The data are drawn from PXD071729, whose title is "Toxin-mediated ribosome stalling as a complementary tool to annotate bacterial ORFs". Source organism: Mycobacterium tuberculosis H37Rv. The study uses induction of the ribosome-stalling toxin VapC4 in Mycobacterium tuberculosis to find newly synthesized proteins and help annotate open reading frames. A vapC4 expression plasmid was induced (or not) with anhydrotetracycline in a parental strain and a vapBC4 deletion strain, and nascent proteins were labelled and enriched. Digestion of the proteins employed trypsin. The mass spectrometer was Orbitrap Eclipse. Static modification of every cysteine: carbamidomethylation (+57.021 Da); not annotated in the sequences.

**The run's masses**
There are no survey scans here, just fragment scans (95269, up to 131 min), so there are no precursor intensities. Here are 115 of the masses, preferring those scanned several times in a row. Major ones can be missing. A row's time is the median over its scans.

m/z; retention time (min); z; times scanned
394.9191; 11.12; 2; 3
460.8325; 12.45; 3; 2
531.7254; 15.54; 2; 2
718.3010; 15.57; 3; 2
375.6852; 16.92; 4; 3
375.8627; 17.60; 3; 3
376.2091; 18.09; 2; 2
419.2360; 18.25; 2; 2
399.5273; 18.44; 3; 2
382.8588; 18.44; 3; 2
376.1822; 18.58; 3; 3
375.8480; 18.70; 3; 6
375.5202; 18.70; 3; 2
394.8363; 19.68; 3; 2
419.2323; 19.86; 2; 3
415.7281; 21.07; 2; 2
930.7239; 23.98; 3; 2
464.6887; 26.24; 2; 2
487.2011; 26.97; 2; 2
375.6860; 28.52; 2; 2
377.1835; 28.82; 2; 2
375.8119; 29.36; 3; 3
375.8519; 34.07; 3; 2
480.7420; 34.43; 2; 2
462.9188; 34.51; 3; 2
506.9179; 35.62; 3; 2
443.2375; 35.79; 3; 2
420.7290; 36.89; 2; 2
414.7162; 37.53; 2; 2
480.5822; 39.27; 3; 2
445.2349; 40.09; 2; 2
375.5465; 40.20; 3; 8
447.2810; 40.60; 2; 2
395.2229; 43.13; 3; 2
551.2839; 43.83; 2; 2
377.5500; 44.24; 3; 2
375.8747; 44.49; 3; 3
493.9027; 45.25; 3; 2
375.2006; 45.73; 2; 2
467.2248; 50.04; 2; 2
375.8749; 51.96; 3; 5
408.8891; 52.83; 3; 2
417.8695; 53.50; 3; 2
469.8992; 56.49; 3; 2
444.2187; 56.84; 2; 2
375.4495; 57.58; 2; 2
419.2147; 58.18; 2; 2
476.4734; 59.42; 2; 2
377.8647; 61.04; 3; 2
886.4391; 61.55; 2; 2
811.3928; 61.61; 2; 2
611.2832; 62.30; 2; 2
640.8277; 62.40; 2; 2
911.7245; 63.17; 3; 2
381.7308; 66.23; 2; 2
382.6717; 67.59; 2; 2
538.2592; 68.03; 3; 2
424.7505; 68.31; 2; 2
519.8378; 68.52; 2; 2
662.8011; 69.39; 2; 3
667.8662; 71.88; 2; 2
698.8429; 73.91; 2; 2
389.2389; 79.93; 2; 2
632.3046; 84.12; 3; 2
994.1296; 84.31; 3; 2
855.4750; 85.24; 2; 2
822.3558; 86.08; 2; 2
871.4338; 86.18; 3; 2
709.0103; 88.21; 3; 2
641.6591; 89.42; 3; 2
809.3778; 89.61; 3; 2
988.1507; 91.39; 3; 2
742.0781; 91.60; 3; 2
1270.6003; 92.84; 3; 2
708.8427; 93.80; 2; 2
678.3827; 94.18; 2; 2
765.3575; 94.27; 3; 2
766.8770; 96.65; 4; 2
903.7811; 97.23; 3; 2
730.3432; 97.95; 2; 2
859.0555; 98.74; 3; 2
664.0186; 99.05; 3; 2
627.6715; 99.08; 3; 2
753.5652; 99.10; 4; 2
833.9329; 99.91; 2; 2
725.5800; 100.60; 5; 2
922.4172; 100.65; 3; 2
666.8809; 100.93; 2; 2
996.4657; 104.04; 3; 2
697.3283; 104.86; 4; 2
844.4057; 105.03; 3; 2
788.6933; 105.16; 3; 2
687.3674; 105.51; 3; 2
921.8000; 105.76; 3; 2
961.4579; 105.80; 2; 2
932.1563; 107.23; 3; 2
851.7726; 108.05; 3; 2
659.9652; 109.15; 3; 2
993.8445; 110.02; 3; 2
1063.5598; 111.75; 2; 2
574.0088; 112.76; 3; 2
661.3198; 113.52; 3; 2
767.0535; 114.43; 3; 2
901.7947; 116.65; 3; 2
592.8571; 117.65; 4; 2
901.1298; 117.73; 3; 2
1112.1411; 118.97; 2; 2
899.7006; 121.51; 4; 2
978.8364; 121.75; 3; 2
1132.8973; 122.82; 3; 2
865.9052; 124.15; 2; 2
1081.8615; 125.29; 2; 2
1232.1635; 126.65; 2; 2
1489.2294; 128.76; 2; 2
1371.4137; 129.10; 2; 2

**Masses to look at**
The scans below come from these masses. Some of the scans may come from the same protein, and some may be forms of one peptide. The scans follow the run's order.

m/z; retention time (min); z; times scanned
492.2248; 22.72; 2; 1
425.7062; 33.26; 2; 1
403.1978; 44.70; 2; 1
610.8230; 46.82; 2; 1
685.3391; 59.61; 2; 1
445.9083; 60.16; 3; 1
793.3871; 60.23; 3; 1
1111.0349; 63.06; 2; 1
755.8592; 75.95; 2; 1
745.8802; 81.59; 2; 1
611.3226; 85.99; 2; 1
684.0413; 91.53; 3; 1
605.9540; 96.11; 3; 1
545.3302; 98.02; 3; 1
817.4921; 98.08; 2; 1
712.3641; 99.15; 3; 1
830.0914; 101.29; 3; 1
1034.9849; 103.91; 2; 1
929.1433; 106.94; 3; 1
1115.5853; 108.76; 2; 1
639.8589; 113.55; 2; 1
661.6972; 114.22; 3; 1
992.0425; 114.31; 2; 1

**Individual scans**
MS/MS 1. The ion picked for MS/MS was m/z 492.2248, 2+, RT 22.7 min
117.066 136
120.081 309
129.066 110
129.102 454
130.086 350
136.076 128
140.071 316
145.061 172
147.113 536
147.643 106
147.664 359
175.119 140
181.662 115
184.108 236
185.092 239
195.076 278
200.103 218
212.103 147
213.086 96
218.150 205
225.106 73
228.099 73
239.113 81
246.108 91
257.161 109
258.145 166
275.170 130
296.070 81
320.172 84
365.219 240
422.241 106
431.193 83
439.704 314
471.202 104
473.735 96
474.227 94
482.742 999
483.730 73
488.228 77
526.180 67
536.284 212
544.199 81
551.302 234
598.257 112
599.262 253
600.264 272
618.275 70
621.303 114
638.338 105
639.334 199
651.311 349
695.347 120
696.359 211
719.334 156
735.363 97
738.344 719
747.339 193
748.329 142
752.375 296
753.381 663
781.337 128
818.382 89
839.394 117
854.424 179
Sequence: SGTSDNFQK
P(correct): 99%
Not ruled out: nothing close
Ions assigned: 117.07 = a2; 120.08 = imm(F); 129.10 = y1-H2O; 130.09 = y1-NH3; 145.06 = b2; 147.11 = y1; 228.10 = b3-H2O; 246.11 = b3; 257.16 = y2-H2O; 258.15 = y2-NH3; 275.17 = y2; 422.24 = y3; 439.70 = y8-H2O^2+; 536.28 = y4; 544.20 = b6-H2O; 651.31 = y5; 738.34 = y6; 839.39 = y7

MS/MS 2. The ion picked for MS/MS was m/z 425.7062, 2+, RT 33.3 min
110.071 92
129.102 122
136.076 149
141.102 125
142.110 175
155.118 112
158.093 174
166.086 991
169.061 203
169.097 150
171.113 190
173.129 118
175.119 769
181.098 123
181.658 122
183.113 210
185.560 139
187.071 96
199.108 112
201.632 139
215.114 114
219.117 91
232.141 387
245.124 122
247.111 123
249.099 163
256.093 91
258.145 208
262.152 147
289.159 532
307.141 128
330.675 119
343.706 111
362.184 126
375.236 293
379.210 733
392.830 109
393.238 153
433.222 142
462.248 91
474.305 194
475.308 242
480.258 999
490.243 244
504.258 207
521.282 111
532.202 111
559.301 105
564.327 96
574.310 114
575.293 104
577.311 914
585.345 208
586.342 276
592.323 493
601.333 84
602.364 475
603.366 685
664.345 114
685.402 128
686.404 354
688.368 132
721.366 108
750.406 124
Sequence: EGSPTFGR
P(correct): 99%
Not ruled out: nothing close
Ions assigned: 158.09 = y1-NH3; 169.06 = b2-H2O; 175.12 = y1; 187.07 = b2; 215.11 = y2-NH3; 232.14 = y2; 256.09 = b3-H2O; 289.16 = y5^2+; 362.18 = y3-NH3; 379.21 = y3; 462.25 = y4-H2O; 480.26 = y4; 559.30 = y5-H2O; 577.31 = y5; 664.35 = y6; 721.37 = y7

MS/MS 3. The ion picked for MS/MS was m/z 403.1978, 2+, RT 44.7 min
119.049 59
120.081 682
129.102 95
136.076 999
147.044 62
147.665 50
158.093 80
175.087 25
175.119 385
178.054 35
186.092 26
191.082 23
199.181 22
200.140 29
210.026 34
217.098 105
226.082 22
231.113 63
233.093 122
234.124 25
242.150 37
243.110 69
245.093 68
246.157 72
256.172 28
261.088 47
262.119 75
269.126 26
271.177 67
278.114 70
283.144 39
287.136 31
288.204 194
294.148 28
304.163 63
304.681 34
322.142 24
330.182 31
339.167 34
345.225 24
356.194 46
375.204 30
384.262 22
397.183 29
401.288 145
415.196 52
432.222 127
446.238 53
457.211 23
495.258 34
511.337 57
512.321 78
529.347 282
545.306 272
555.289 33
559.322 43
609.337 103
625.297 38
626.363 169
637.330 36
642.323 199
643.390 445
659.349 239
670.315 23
Sequence: [Acetyl]-M[Oxidation]AVAAER
P(correct): 99%
Not ruled out: nothing close
Ions assigned: 158.09 = y1-NH3; 175.12 = y1; 261.09 = b2; 287.14 = y2-NH3; 304.16 = y2; 375.20 = y3; 446.24 = y4; 545.31 = y5

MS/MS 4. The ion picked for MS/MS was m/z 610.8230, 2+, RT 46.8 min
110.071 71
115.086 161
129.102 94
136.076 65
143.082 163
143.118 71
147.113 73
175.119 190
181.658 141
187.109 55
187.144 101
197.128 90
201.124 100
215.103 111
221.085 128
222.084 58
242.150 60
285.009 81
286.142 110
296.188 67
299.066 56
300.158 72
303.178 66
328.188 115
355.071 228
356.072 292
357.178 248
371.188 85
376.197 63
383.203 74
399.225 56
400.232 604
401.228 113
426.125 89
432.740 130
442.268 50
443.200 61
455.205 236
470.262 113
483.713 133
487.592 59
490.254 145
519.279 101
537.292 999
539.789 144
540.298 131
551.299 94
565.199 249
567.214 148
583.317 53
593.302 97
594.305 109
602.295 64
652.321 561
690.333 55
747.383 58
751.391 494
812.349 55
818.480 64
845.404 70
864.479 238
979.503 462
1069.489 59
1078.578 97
Sequence: AAVDLVDHPGAR
P(correct): 99%
Not ruled out: nothing close
Ions assigned: 110.07 = imm(H); 115.09 = a2; 143.08 = b2; 175.12 = y1; 187.11 = internal VD-CO; 215.10 = internal VD; 242.15 = b3; 286.14 = internal AVD; 303.18 = y3; 328.19 = internal VDL; 357.18 = b4; 376.20 = y7^2+; 383.20 = y4-NH3; 399.23 = internal AVDL; 400.23 = y4; 432.74 = y8^2+; 442.27 = a5; 470.26 = b5; 490.25 = y9^2+; 537.29 = y5; 539.79 = y10^2+; 652.32 = y6; 751.39 = y7; 864.48 = y8; 979.50 = y9; 1078.58 = y10

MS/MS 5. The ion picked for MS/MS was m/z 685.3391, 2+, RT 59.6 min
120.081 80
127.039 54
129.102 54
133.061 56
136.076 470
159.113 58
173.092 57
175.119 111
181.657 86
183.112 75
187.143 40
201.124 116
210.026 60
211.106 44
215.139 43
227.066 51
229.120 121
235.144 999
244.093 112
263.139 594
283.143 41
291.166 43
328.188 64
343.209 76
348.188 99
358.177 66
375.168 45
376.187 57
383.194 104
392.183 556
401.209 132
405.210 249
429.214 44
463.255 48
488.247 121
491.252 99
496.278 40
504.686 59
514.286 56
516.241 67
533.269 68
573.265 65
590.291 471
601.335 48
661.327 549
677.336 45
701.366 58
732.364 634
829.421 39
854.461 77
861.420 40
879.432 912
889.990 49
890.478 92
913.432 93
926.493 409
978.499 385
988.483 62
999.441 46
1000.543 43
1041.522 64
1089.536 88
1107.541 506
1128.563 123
Sequence: YVEVFAAGQGGGSK
P(correct): 99%
Not ruled out: nothing close
Ions assigned: 120.08 = imm(F); 129.10 = y1-H2O; 136.08 = imm(Y); 201.12 = internal VE-CO; 211.11 = internal VE-H2O; 229.12 = internal VE; 235.14 = a2; 263.14 = b2; 291.17 = y3; 328.19 = internal VEV; 348.19 = y4; 358.18 = internal EVF-H2O; 376.19 = internal EVF; 392.18 = b3; 405.21 = y5; 463.26 = a4; 491.25 = b4; 516.24 = y6-NH3; 533.27 = y6; 573.27 = y7-NH3; 590.29 = y7; 661.33 = y8; 732.36 = y9; 861.42 = y10-H2O; 879.43 = y10; 978.50 = y11; 1089.54 = y12-H2O; 1107.54 = y12

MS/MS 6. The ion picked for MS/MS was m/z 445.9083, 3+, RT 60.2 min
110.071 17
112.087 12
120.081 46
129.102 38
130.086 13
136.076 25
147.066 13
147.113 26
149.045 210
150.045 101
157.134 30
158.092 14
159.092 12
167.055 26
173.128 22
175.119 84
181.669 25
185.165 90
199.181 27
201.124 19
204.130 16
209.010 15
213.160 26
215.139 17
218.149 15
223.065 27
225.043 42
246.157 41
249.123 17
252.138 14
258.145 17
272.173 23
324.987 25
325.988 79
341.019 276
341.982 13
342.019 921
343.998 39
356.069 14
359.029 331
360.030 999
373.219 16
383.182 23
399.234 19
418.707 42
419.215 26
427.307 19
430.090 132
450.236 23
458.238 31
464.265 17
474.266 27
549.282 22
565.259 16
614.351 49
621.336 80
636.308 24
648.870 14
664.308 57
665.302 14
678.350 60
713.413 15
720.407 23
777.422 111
Sequence: no peptide assigned

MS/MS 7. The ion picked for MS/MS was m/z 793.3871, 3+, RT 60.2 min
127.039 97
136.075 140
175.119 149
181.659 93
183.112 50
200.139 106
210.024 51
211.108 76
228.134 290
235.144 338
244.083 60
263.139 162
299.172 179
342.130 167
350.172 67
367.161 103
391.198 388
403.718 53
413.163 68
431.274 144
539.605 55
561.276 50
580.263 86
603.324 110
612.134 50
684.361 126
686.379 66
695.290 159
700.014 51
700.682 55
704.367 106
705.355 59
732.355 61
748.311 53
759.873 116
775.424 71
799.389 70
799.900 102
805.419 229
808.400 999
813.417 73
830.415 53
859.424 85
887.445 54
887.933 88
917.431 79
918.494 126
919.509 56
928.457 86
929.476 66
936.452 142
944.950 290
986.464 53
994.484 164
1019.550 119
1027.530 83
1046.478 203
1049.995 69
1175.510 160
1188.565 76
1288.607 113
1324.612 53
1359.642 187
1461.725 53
Sequence: YVQVN[Deamidated]GTPGPDETTLTTGDAGKR
P(correct): 85%
Not ruled out: nothing close
Ions assigned: 136.08 = imm(Y); 175.12 = y1; 200.14 = internal VQ-CO; 228.13 = internal VQ; 235.14 = a2; 263.14 = b2; 342.13 = internal PDE; 367.16 = internal PGPD; 391.20 = b3; 431.27 = y4; 603.32 = y6; 704.37 = y7; 759.87 = y15^2+; 799.39 = y16-H2O^2+; 799.90 = y16-NH3^2+; 805.42 = y8; 808.40 = y16^2+; 887.45 = y18^2+; 917.43 = b9; 918.49 = y9; 944.95 = y19^2+; 994.48 = y20^2+; 1019.55 = y10; 1050.00 = y21-NH3^2+; 1461.73 = y14

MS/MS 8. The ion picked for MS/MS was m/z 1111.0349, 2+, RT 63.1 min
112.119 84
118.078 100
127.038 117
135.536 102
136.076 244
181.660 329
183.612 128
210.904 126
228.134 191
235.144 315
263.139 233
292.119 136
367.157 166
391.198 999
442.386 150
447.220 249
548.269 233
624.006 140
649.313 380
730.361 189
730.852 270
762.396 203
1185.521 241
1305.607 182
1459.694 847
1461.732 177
Sequence: YVQVNGTPGPDETTLTTGDAGK
P(correct): 90%
Not ruled out: nothing close
Ions assigned: 136.08 = imm(Y); 228.13 = internal VQ; 235.14 = a2; 263.14 = b2; 391.20 = b3; 447.22 = y5; 548.27 = y6; 649.31 = y7; 730.36 = y15^2+; 762.40 = y8; 1305.61 = y13

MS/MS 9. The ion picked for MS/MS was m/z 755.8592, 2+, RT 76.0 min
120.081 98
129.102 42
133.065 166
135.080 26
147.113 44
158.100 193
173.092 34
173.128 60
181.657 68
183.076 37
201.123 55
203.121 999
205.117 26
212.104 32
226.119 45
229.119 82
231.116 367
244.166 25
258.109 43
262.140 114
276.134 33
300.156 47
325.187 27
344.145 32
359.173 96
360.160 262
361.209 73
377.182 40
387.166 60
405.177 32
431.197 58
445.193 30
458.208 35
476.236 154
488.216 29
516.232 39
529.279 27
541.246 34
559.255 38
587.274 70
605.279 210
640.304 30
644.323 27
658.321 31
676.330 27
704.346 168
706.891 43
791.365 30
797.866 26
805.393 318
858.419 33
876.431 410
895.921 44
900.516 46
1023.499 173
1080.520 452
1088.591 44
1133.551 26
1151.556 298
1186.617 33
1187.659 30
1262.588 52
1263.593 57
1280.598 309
Sequence: MVEAGFATVEDVDK
P(correct): 99%
Not ruled out: nothing close
Ions assigned: 120.08 = imm(F); 129.10 = y1-H2O; 147.11 = y1; 173.09 = internal AT; 173.13 = internal TV-CO; 201.12 = internal TV; 203.12 = a2; 229.12 = internal VE; 231.12 = b2; 258.11 = internal EAG; 262.14 = y2; 276.13 = internal AGF; 300.16 = internal VEA; 344.15 = internal VED; 360.16 = b3; 361.21 = y3; 377.18 = internal GFAT; 405.18 = internal EAGF; 431.20 = b4; 445.19 = internal TVED; 476.24 = y4; 488.22 = b5; 587.27 = y5-H2O; 605.28 = y5; 704.35 = y6; 805.39 = y7; 858.42 = y8-H2O; 876.43 = y8; 1023.50 = y9; 1080.52 = y10; 1133.55 = y11-H2O; 1151.56 = y11; 1262.59 = y12-H2O; 1263.59 = y12-H2O iso1; 1280.60 = y12

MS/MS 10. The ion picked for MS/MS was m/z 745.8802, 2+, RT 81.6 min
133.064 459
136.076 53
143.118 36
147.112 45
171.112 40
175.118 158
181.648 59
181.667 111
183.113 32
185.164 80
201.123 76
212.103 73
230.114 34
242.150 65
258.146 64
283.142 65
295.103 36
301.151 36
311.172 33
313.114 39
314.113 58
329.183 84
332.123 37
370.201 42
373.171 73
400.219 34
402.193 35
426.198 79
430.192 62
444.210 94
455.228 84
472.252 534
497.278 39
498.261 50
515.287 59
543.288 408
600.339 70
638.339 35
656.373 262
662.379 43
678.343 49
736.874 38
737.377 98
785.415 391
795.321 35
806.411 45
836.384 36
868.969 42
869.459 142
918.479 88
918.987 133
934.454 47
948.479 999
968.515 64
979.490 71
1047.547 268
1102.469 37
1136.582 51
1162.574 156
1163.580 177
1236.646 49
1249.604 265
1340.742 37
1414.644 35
Sequence: AGISDVYELAPAER
P(correct): 99%
Not ruled out: nothing close
Ions assigned: 136.08 = imm(Y); 143.12 = internal GI-CO; 171.11 = internal GI; 175.12 = y1; 183.11 = internal IS-H2O; 201.12 = internal IS; 242.15 = b3; 258.15 = internal GIS; 311.17 = b4-H2O; 329.18 = b4; 373.17 = internal GISD; 426.20 = b5-H2O; 444.21 = b5; 455.23 = y4-NH3; 472.25 = y4; 656.37 = y6; 736.87 = precursor-H2O^2+; 785.42 = y7; 1047.55 = y9; 1162.57 = y10; 1163.58 = y10 iso1; 1249.60 = y11
Probably co-isolated: AASAVVSGGPDIRPALGDPADVAK (3+), giving 147.11 = y1; 230.11 = b3; 301.15 = b4; 400.22 = b5; 600.34 = y6

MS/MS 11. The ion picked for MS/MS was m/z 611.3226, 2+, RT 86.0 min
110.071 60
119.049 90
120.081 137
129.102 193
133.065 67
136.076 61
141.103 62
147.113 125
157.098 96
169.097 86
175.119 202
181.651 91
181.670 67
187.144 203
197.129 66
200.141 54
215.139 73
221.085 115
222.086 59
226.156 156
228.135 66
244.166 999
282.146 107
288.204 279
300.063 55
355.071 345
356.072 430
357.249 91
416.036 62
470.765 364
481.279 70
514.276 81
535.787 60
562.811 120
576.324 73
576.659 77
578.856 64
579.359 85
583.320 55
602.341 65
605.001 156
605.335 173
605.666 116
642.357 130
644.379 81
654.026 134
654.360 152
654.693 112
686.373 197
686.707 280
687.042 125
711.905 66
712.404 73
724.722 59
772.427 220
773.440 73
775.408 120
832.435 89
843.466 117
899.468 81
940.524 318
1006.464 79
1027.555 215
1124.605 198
Sequence: no reliable match

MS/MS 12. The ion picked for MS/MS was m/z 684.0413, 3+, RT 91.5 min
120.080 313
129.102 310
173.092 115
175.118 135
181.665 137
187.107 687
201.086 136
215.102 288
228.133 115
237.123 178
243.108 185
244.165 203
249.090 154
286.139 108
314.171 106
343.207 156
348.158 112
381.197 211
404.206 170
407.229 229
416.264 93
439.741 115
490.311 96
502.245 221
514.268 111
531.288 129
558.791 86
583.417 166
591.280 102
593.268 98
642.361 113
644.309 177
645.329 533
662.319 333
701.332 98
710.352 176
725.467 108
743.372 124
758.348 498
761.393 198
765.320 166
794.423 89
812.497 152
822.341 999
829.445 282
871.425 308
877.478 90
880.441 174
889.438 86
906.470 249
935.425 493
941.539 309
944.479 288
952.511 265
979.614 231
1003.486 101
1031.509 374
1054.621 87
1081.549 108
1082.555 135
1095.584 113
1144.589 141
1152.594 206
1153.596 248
Sequence: PSLDNTADEKPAIDPILLK
P(correct): 60%
Not ruled out: nothing close
Ions assigned: 129.10 = y1-H2O; 490.31 = y9^2+; 583.42 = y5; 952.51 = b18^2+; 979.61 = y9
Probably co-isolated: TYKPYGPVLSDAINDQLR (3+), giving 175.12 = y1; 416.26 = y3; 531.29 = y4; 645.33 = y5; 710.35 = b6; 906.47 = b8; 944.48 = y8; 1031.51 = y9; 1144.59 = y10

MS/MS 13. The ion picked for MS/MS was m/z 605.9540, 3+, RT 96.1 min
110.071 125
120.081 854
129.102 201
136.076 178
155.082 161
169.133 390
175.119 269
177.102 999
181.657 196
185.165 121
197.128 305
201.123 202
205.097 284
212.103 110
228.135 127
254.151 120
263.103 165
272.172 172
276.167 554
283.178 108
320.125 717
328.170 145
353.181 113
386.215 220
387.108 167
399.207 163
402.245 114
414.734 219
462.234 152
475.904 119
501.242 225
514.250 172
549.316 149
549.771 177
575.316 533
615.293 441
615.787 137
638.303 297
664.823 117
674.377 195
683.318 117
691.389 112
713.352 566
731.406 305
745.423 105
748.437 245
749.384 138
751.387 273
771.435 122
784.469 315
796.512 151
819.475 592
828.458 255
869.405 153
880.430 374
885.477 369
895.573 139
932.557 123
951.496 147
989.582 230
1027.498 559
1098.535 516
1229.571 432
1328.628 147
Sequence: GFDAPVMAFELHDNPR
P(correct): 99%
Not ruled out: nothing close
Ions assigned: 110.07 = imm(H); 120.08 = imm(F); 169.13 = internal PV-CO; 175.12 = y1; 177.10 = a2; 197.13 = internal PV; 205.10 = b2; 212.10 = internal NP; 263.10 = internal FD; 272.17 = y2; 320.13 = b3; 328.17 = internal PVM; 386.22 = y3; 399.21 = internal APVM; 501.24 = y4; 514.25 = y8^2+; 549.77 = y9^2+; 615.29 = y10^2+; 638.30 = y5; 664.82 = y11^2+; 713.35 = y12^2+; 751.39 = y6; 880.43 = y7; 1027.50 = y8; 1098.54 = y9; 1229.57 = y10

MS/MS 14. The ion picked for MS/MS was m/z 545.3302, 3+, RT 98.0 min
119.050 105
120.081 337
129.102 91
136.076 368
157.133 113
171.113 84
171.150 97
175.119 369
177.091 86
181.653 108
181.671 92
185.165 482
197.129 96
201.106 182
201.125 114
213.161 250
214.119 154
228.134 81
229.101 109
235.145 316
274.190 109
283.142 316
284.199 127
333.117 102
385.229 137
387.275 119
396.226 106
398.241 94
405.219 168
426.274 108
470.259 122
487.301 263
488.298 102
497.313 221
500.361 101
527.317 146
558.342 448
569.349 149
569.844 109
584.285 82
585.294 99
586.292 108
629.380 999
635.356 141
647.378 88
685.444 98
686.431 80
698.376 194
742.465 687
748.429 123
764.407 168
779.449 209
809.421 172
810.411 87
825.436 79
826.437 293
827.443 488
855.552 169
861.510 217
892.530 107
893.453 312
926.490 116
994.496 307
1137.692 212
Sequence: LVAAAAPGQILAAAQLR
P(correct): 99%
Not ruled out: nothing close
Ions assigned: 175.12 = y1; 185.17 = a2; 213.16 = b2; 214.12 = internal AAA; 283.14 = internal PGQ; 284.20 = b3; 396.23 = internal PGQI; 426.27 = b5; 487.30 = y4; 497.31 = b6; 558.34 = y5; 569.35 = y11^2+; 629.38 = y6; 742.47 = y7; 779.45 = b9; 855.55 = y8; 892.53 = b10; 1137.69 = y11

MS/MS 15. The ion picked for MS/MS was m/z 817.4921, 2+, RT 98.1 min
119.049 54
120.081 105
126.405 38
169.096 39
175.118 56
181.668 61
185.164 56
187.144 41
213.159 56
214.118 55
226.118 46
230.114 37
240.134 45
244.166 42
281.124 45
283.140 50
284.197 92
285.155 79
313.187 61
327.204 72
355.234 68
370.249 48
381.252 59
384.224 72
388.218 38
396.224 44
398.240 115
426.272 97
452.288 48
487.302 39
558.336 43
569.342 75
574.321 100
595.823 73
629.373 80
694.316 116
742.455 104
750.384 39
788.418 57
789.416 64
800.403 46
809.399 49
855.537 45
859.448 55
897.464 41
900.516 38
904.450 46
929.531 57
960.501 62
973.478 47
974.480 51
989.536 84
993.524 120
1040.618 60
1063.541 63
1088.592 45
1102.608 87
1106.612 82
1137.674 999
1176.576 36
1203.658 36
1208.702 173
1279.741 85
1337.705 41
Same neutral mass as scan 14, at another charge and at about the same time. Recurring here: that scan's y1, y4, y5, y6, y7, y8, y11 and y11^2+.
Sequence: LVAAAAPGQILAAAQLR
P(correct): 99%
Not ruled out: nothing close
Ions assigned: 169.10 = internal AP; 175.12 = y1; 185.16 = a2; 213.16 = b2; 214.12 = internal AAA; 226.12 = internal APG; 240.13 = internal AAP; 283.14 = internal PGQ; 284.20 = b3; 285.16 = internal AAAA; 313.19 = internal AQL; 327.20 = internal LAAA; 355.23 = b4; 384.22 = internal AAQL; 396.22 = internal PGQI; 426.27 = b5; 487.30 = y4; 558.34 = y5; 569.34 = y11^2+; 629.37 = y6; 742.46 = y7; 855.54 = y8; 1040.62 = y10; 1137.67 = y11; 1208.70 = y12; 1279.74 = y13
Probably co-isolated: AAEHGDLPLSFSVTNIQPAAAGSATADVSVSGPK (4+), giving 244.17 = y2; 388.22 = y4; 574.32 = y6; 694.32 = b7; 788.42 = y8; 859.45 = y9; 904.45 = b9; 960.50 = y10

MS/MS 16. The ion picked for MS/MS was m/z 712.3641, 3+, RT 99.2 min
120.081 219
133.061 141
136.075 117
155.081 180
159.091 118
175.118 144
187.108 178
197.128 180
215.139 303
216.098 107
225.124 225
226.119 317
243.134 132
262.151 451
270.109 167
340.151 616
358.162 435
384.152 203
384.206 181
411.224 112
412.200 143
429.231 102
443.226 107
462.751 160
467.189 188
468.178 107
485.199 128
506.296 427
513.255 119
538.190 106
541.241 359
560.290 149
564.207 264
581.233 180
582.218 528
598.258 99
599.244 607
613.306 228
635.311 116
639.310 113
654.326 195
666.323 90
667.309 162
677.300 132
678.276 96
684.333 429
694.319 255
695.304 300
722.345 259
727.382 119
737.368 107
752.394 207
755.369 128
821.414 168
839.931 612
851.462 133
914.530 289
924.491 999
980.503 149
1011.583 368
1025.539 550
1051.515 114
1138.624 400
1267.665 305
Sequence: ELDVPGAWEITPTIHVDSR
P(correct): 99%
Not ruled out: nothing close
Ions assigned: 159.09 = imm(W); 175.12 = y1; 215.14 = a2; 225.12 = b2-H2O; 226.12 = internal PGA; 243.13 = b2; 262.15 = y2; 340.15 = b3-H2O; 358.16 = b3; 412.20 = internal PGAW; 462.75 = y8^2+; 541.24 = internal PGAWE; 613.31 = y5; 654.33 = internal PGAWEI; 727.38 = y12^2+; 821.41 = b15-H2O^2+; 839.93 = y15^2+; 924.49 = y8; 1025.54 = y9; 1138.62 = y10; 1267.67 = y11

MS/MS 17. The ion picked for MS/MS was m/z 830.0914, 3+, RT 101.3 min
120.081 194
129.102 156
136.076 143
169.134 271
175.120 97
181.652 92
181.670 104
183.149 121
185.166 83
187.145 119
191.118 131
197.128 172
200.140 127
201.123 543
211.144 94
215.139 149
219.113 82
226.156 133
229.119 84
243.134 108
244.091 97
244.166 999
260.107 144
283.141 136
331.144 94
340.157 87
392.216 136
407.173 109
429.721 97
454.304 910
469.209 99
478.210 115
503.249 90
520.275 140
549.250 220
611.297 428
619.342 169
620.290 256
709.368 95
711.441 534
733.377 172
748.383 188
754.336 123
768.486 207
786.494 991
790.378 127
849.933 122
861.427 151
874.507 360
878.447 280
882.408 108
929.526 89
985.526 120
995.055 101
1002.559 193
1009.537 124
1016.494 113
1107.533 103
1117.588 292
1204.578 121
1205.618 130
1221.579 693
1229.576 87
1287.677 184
Sequence: AFMQAAIGPGQEGLDQYGSIPLPK
P(correct): 99%
Not ruled out: nothing close
Ions assigned: 120.08 = imm(F); 129.10 = y1-H2O; 136.08 = imm(Y); 183.15 = internal IP-CO; 191.12 = a2; 201.12 = internal SI; 211.14 = internal IP; 219.11 = b2; 226.16 = y2-H2O; 229.12 = internal LD; 244.09 = internal DQ; 244.17 = y2; 260.11 = internal MQ; 283.14 = internal PGQ; 331.14 = internal MQA; 407.17 = internal FMQ; 454.30 = y4; 478.21 = b4; 549.25 = b5; 620.29 = b6; 711.44 = y7; 733.38 = b7; 790.38 = b8; 849.93 = y16^2+; 874.51 = y8; 878.45 = y17^2+; 985.53 = y9-NH3; 1002.56 = y9; 1117.59 = y10; 1287.68 = y12

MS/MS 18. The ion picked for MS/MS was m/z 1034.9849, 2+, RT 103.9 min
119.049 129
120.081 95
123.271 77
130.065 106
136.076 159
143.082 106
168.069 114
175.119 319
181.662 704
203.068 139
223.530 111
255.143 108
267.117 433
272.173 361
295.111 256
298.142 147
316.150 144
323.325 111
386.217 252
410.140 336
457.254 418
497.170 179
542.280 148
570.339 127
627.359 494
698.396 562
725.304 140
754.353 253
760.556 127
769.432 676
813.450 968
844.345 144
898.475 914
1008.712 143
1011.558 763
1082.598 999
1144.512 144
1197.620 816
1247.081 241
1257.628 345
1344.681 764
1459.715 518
Sequence: MYDSLDFDALEAAGIANPR
P(correct): 99%
Not ruled out: nothing close
Ions assigned: 120.08 = imm(F); 136.08 = imm(Y); 143.08 = internal AA; 175.12 = y1; 203.07 = internal DS; 255.14 = y2-NH3; 267.12 = a2; 272.17 = y2; 295.11 = b2; 298.14 = internal DSL-H2O; 316.15 = internal DSL; 386.22 = y3; 410.14 = b3; 457.25 = y4; 497.17 = b4; 570.34 = y5; 627.36 = y6; 698.40 = y7; 769.43 = y8; 898.48 = y9; 1011.56 = y10; 1082.60 = y11; 1197.62 = y12; 1344.68 = y13; 1459.72 = y14

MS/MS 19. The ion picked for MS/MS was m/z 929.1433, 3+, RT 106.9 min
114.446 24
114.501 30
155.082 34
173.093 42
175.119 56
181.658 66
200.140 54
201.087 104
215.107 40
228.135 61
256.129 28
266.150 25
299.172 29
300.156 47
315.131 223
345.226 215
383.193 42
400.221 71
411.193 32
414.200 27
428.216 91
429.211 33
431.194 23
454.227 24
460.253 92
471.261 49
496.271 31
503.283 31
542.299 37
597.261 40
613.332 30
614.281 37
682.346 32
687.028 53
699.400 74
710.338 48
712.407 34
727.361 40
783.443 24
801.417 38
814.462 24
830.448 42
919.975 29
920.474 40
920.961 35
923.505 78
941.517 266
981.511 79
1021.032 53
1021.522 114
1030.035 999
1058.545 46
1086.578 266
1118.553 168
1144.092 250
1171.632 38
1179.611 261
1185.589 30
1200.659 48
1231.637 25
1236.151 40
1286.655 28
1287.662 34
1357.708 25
Sequence: AENLADLPPAYIAVAGYDPLRDDGIR
P(correct): 90%
Not ruled out: nothing close
Ions assigned: 173.09 = a2; 175.12 = y1; 200.14 = internal NL-CO; 201.09 = b2; 228.14 = internal NL; 266.15 = internal PPA; 299.17 = internal NLA; 300.16 = internal LAD; 315.13 = b3; 345.23 = y3; 400.22 = a4; 414.20 = internal NLAD; 428.22 = b4; 460.25 = y4; 471.26 = y8^2+; 542.30 = internal PPAYI; 613.33 = internal PPAYIA; 614.28 = b6; 710.34 = b7-NH3; 727.36 = b7; 923.51 = y8-H2O; 941.52 = y8; 981.51 = y18^2+; 1021.03 = y19-H2O^2+; 1021.52 = y19-NH3^2+; 1030.04 = y19^2+; 1086.58 = y20^2+; 1144.09 = y21^2+; 1179.61 = y22^2+; 1236.15 = y23^2+; 1357.71 = y25^2+

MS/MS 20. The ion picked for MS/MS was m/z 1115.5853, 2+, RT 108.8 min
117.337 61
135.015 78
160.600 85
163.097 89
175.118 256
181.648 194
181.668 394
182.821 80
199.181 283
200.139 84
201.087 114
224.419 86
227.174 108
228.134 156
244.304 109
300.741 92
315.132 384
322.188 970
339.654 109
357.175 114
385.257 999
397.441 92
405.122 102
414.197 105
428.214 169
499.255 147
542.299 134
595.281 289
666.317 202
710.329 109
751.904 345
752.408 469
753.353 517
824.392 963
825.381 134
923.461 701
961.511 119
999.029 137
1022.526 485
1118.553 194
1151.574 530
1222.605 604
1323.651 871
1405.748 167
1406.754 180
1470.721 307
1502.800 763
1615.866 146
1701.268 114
Sequence: AENLADLPPAYIAVAGYDPLR picked at isotope +1
P(correct): 99%
Not ruled out: nothing close
Ions assigned: 175.12 = y1; 201.09 = b2; 228.13 = internal VAG; 315.13 = b3; 357.18 = internal ENL; 385.26 = y3; 414.20 = internal NLAD; 428.21 = b4; 499.26 = b5; 542.30 = internal PPAYI; 751.90 = y14^2+; 752.41 = y14^2+ iso1; 961.51 = y9; 1405.75 = y13; 1406.75 = y13 iso1; 1502.80 = y14

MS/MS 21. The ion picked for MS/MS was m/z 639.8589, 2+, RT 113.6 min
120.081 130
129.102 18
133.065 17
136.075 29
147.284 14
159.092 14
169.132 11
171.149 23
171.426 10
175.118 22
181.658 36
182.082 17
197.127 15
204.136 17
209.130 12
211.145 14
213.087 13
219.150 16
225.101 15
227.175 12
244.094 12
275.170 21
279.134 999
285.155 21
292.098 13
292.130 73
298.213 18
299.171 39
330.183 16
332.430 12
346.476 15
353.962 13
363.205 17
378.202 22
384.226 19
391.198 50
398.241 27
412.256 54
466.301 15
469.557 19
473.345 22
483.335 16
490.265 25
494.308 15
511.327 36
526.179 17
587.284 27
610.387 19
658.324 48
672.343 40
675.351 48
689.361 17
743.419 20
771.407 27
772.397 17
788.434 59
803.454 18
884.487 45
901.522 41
Sequence: SGFVVNALLVPY
P(correct): 99%
Not ruled out: nothing close
Ions assigned: 120.08 = imm(F); 136.08 = imm(Y); 169.13 = internal VP-CO; 182.08 = y1; 197.13 = internal VP; 227.18 = internal LL; 279.13 = y2; 285.16 = internal VNA; 292.13 = b3; 298.21 = internal ALL; 299.17 = internal NAL; 363.21 = a4; 378.20 = y3; 384.23 = internal VVNA; 391.20 = b4; 398.24 = internal VNAL; 412.26 = internal NALL; 490.27 = b5; 587.28 = b6-NH3; 658.32 = b7-NH3; 675.35 = b7; 771.41 = b8-NH3; 788.43 = b8; 884.49 = b9-NH3; 901.52 = b9

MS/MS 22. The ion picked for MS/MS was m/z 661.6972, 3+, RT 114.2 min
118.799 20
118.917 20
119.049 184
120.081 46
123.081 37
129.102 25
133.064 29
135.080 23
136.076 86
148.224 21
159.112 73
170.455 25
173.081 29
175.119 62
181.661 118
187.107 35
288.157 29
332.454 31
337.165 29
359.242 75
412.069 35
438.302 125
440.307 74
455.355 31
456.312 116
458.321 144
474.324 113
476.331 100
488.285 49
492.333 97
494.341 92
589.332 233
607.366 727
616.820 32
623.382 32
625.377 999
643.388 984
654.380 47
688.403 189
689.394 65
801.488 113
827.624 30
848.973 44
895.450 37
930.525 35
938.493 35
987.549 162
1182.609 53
Sequence: SVTPLGVGEGVGEIVTEAIR
P(correct): 99%
Not ruled out: nothing close
Ions assigned: 159.11 = a2; 175.12 = y1; 187.11 = b2; 288.16 = b3; 359.24 = y3; 488.29 = y4; 589.33 = y5; 654.38 = b7; 688.40 = y6; 801.49 = y7; 930.53 = y8; 987.55 = y9; 1182.61 = b13

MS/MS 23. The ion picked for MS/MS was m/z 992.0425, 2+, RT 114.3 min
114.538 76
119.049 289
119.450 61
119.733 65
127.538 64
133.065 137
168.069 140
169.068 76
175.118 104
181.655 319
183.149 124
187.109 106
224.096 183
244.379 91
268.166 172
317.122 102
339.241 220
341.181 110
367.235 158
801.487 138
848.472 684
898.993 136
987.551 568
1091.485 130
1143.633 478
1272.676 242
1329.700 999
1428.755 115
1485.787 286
Same neutral mass as scan 22, at another charge and at about the same time. Shared peaks include that scan's b2, y1, y7 and y9.
Sequence: SVTPLGVGEGVGEIVTEAIR
P(correct): 99%
Not ruled out: nothing close
Ions assigned: 175.12 = y1; 187.11 = b2; 268.17 = internal PLG; 367.24 = internal PLGV; 801.49 = y7; 848.47 = y17^2+; 898.99 = y18^2+; 987.55 = y9; 1143.63 = y11; 1272.68 = y12; 1329.70 = y13; 1428.76 = y14; 1485.79 = y15

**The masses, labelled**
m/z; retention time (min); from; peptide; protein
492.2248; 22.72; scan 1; SGTSDNFQK; pstS2
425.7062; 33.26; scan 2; EGSPTFGR; rmlC
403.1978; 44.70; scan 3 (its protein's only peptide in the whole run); [Acetyl]-M[Oxidation]AVAAER; Uncharacterized protein (A0A654U3H6) (rests on one peptide)
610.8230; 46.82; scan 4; AAVDLVDHPGAR; Rv2212
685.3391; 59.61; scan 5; YVEVFAAGQGGGSK; echA17
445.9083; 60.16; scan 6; unknown; -
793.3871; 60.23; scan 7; YVQVN[Deamidated]GTPGPDETTLTTGDAGKR; sodC
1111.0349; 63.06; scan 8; YVQVNGTPGPDETTLTTGDAGK; sodC
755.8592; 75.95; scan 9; MVEAGFATVEDVDK; fadB2
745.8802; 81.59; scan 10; AGISDVYELAPAER; echA17
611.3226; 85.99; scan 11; unknown; -
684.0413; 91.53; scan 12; PSLDNTADEKPAIDPILLK (uncertain); lipI, if the peptide is right
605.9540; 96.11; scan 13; GFDAPVMAFELHDNPR; Rv2212
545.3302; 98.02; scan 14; LVAAAAPGQILAAAQLR; Rv2212
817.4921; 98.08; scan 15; LVAAAAPGQILAAAQLR; Rv2212
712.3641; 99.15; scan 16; ELDVPGAWEITPTIHVDSR; rmlC
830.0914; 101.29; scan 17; AFMQAAIGPGQEGLDQYGSIPLPK; pstS2
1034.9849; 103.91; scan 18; MYDSLDFDALEAAGIANPR; Rv2212
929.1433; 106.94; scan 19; AENLADLPPAYIAVAGYDPLRDDGIR; lipI
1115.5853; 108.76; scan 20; AENLADLPPAYIAVAGYDPLR picked at isotope +1; lipI
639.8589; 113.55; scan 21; SGFVVNALLVPY; fadB2
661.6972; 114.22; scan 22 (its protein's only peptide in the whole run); SVTPLGVGEGVGEIVTEAIR; Rv1898 (rests on one peptide)
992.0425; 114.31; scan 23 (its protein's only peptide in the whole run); SVTPLGVGEGVGEIVTEAIR; Rv1898 (rests on one peptide)

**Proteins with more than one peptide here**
- Scans 1 and 17: 2 peptides of Phosphate-binding protein PstS 2 (pstS2, P9WGT9). These scans cover residues 191-199 and 333-356 of its 370 residues.
- Scans 2 and 16: 2 peptides of dTDP-4-dehydrorhamnose 3,5-epimerase (rmlC, P9WH11). These scans cover residues 5-23 and 90-97 of its 202 residues.
- Scans 4, 13, 14, 15 and 18: 4 peptides of Uncharacterized protein Rv2212 (Rv2212, P9WMU7). These scans cover residues 1-19, 272-283, 316-332 and 350-365 of its 378 residues.
- Scans 5 and 10: 2 peptides of Probable enoyl-CoA hydratase EchA17 (echA17, P9WNN3). These scans cover residues 221-234 and 242-255 of its 261 residues.
- Scans 7 and 8: 2 peptides of Superoxide dismutase [Cu-Zn] (sodC, P9WGE9). These scans cover residues 209-231 of its 240 residues.
- Scans 9 and 21: 2 peptides of 3-hydroxybutyryl-CoA dehydrogenase (fadB2, P9WNP7). These scans cover residues 189-200 and 207-220 of its 286 residues.
- Scans 19 and 20: 2 peptides of Esterase LipI (lipI, P71668). These scans cover residues 244-269 of its 320 residues. Scan 12 may belong here too.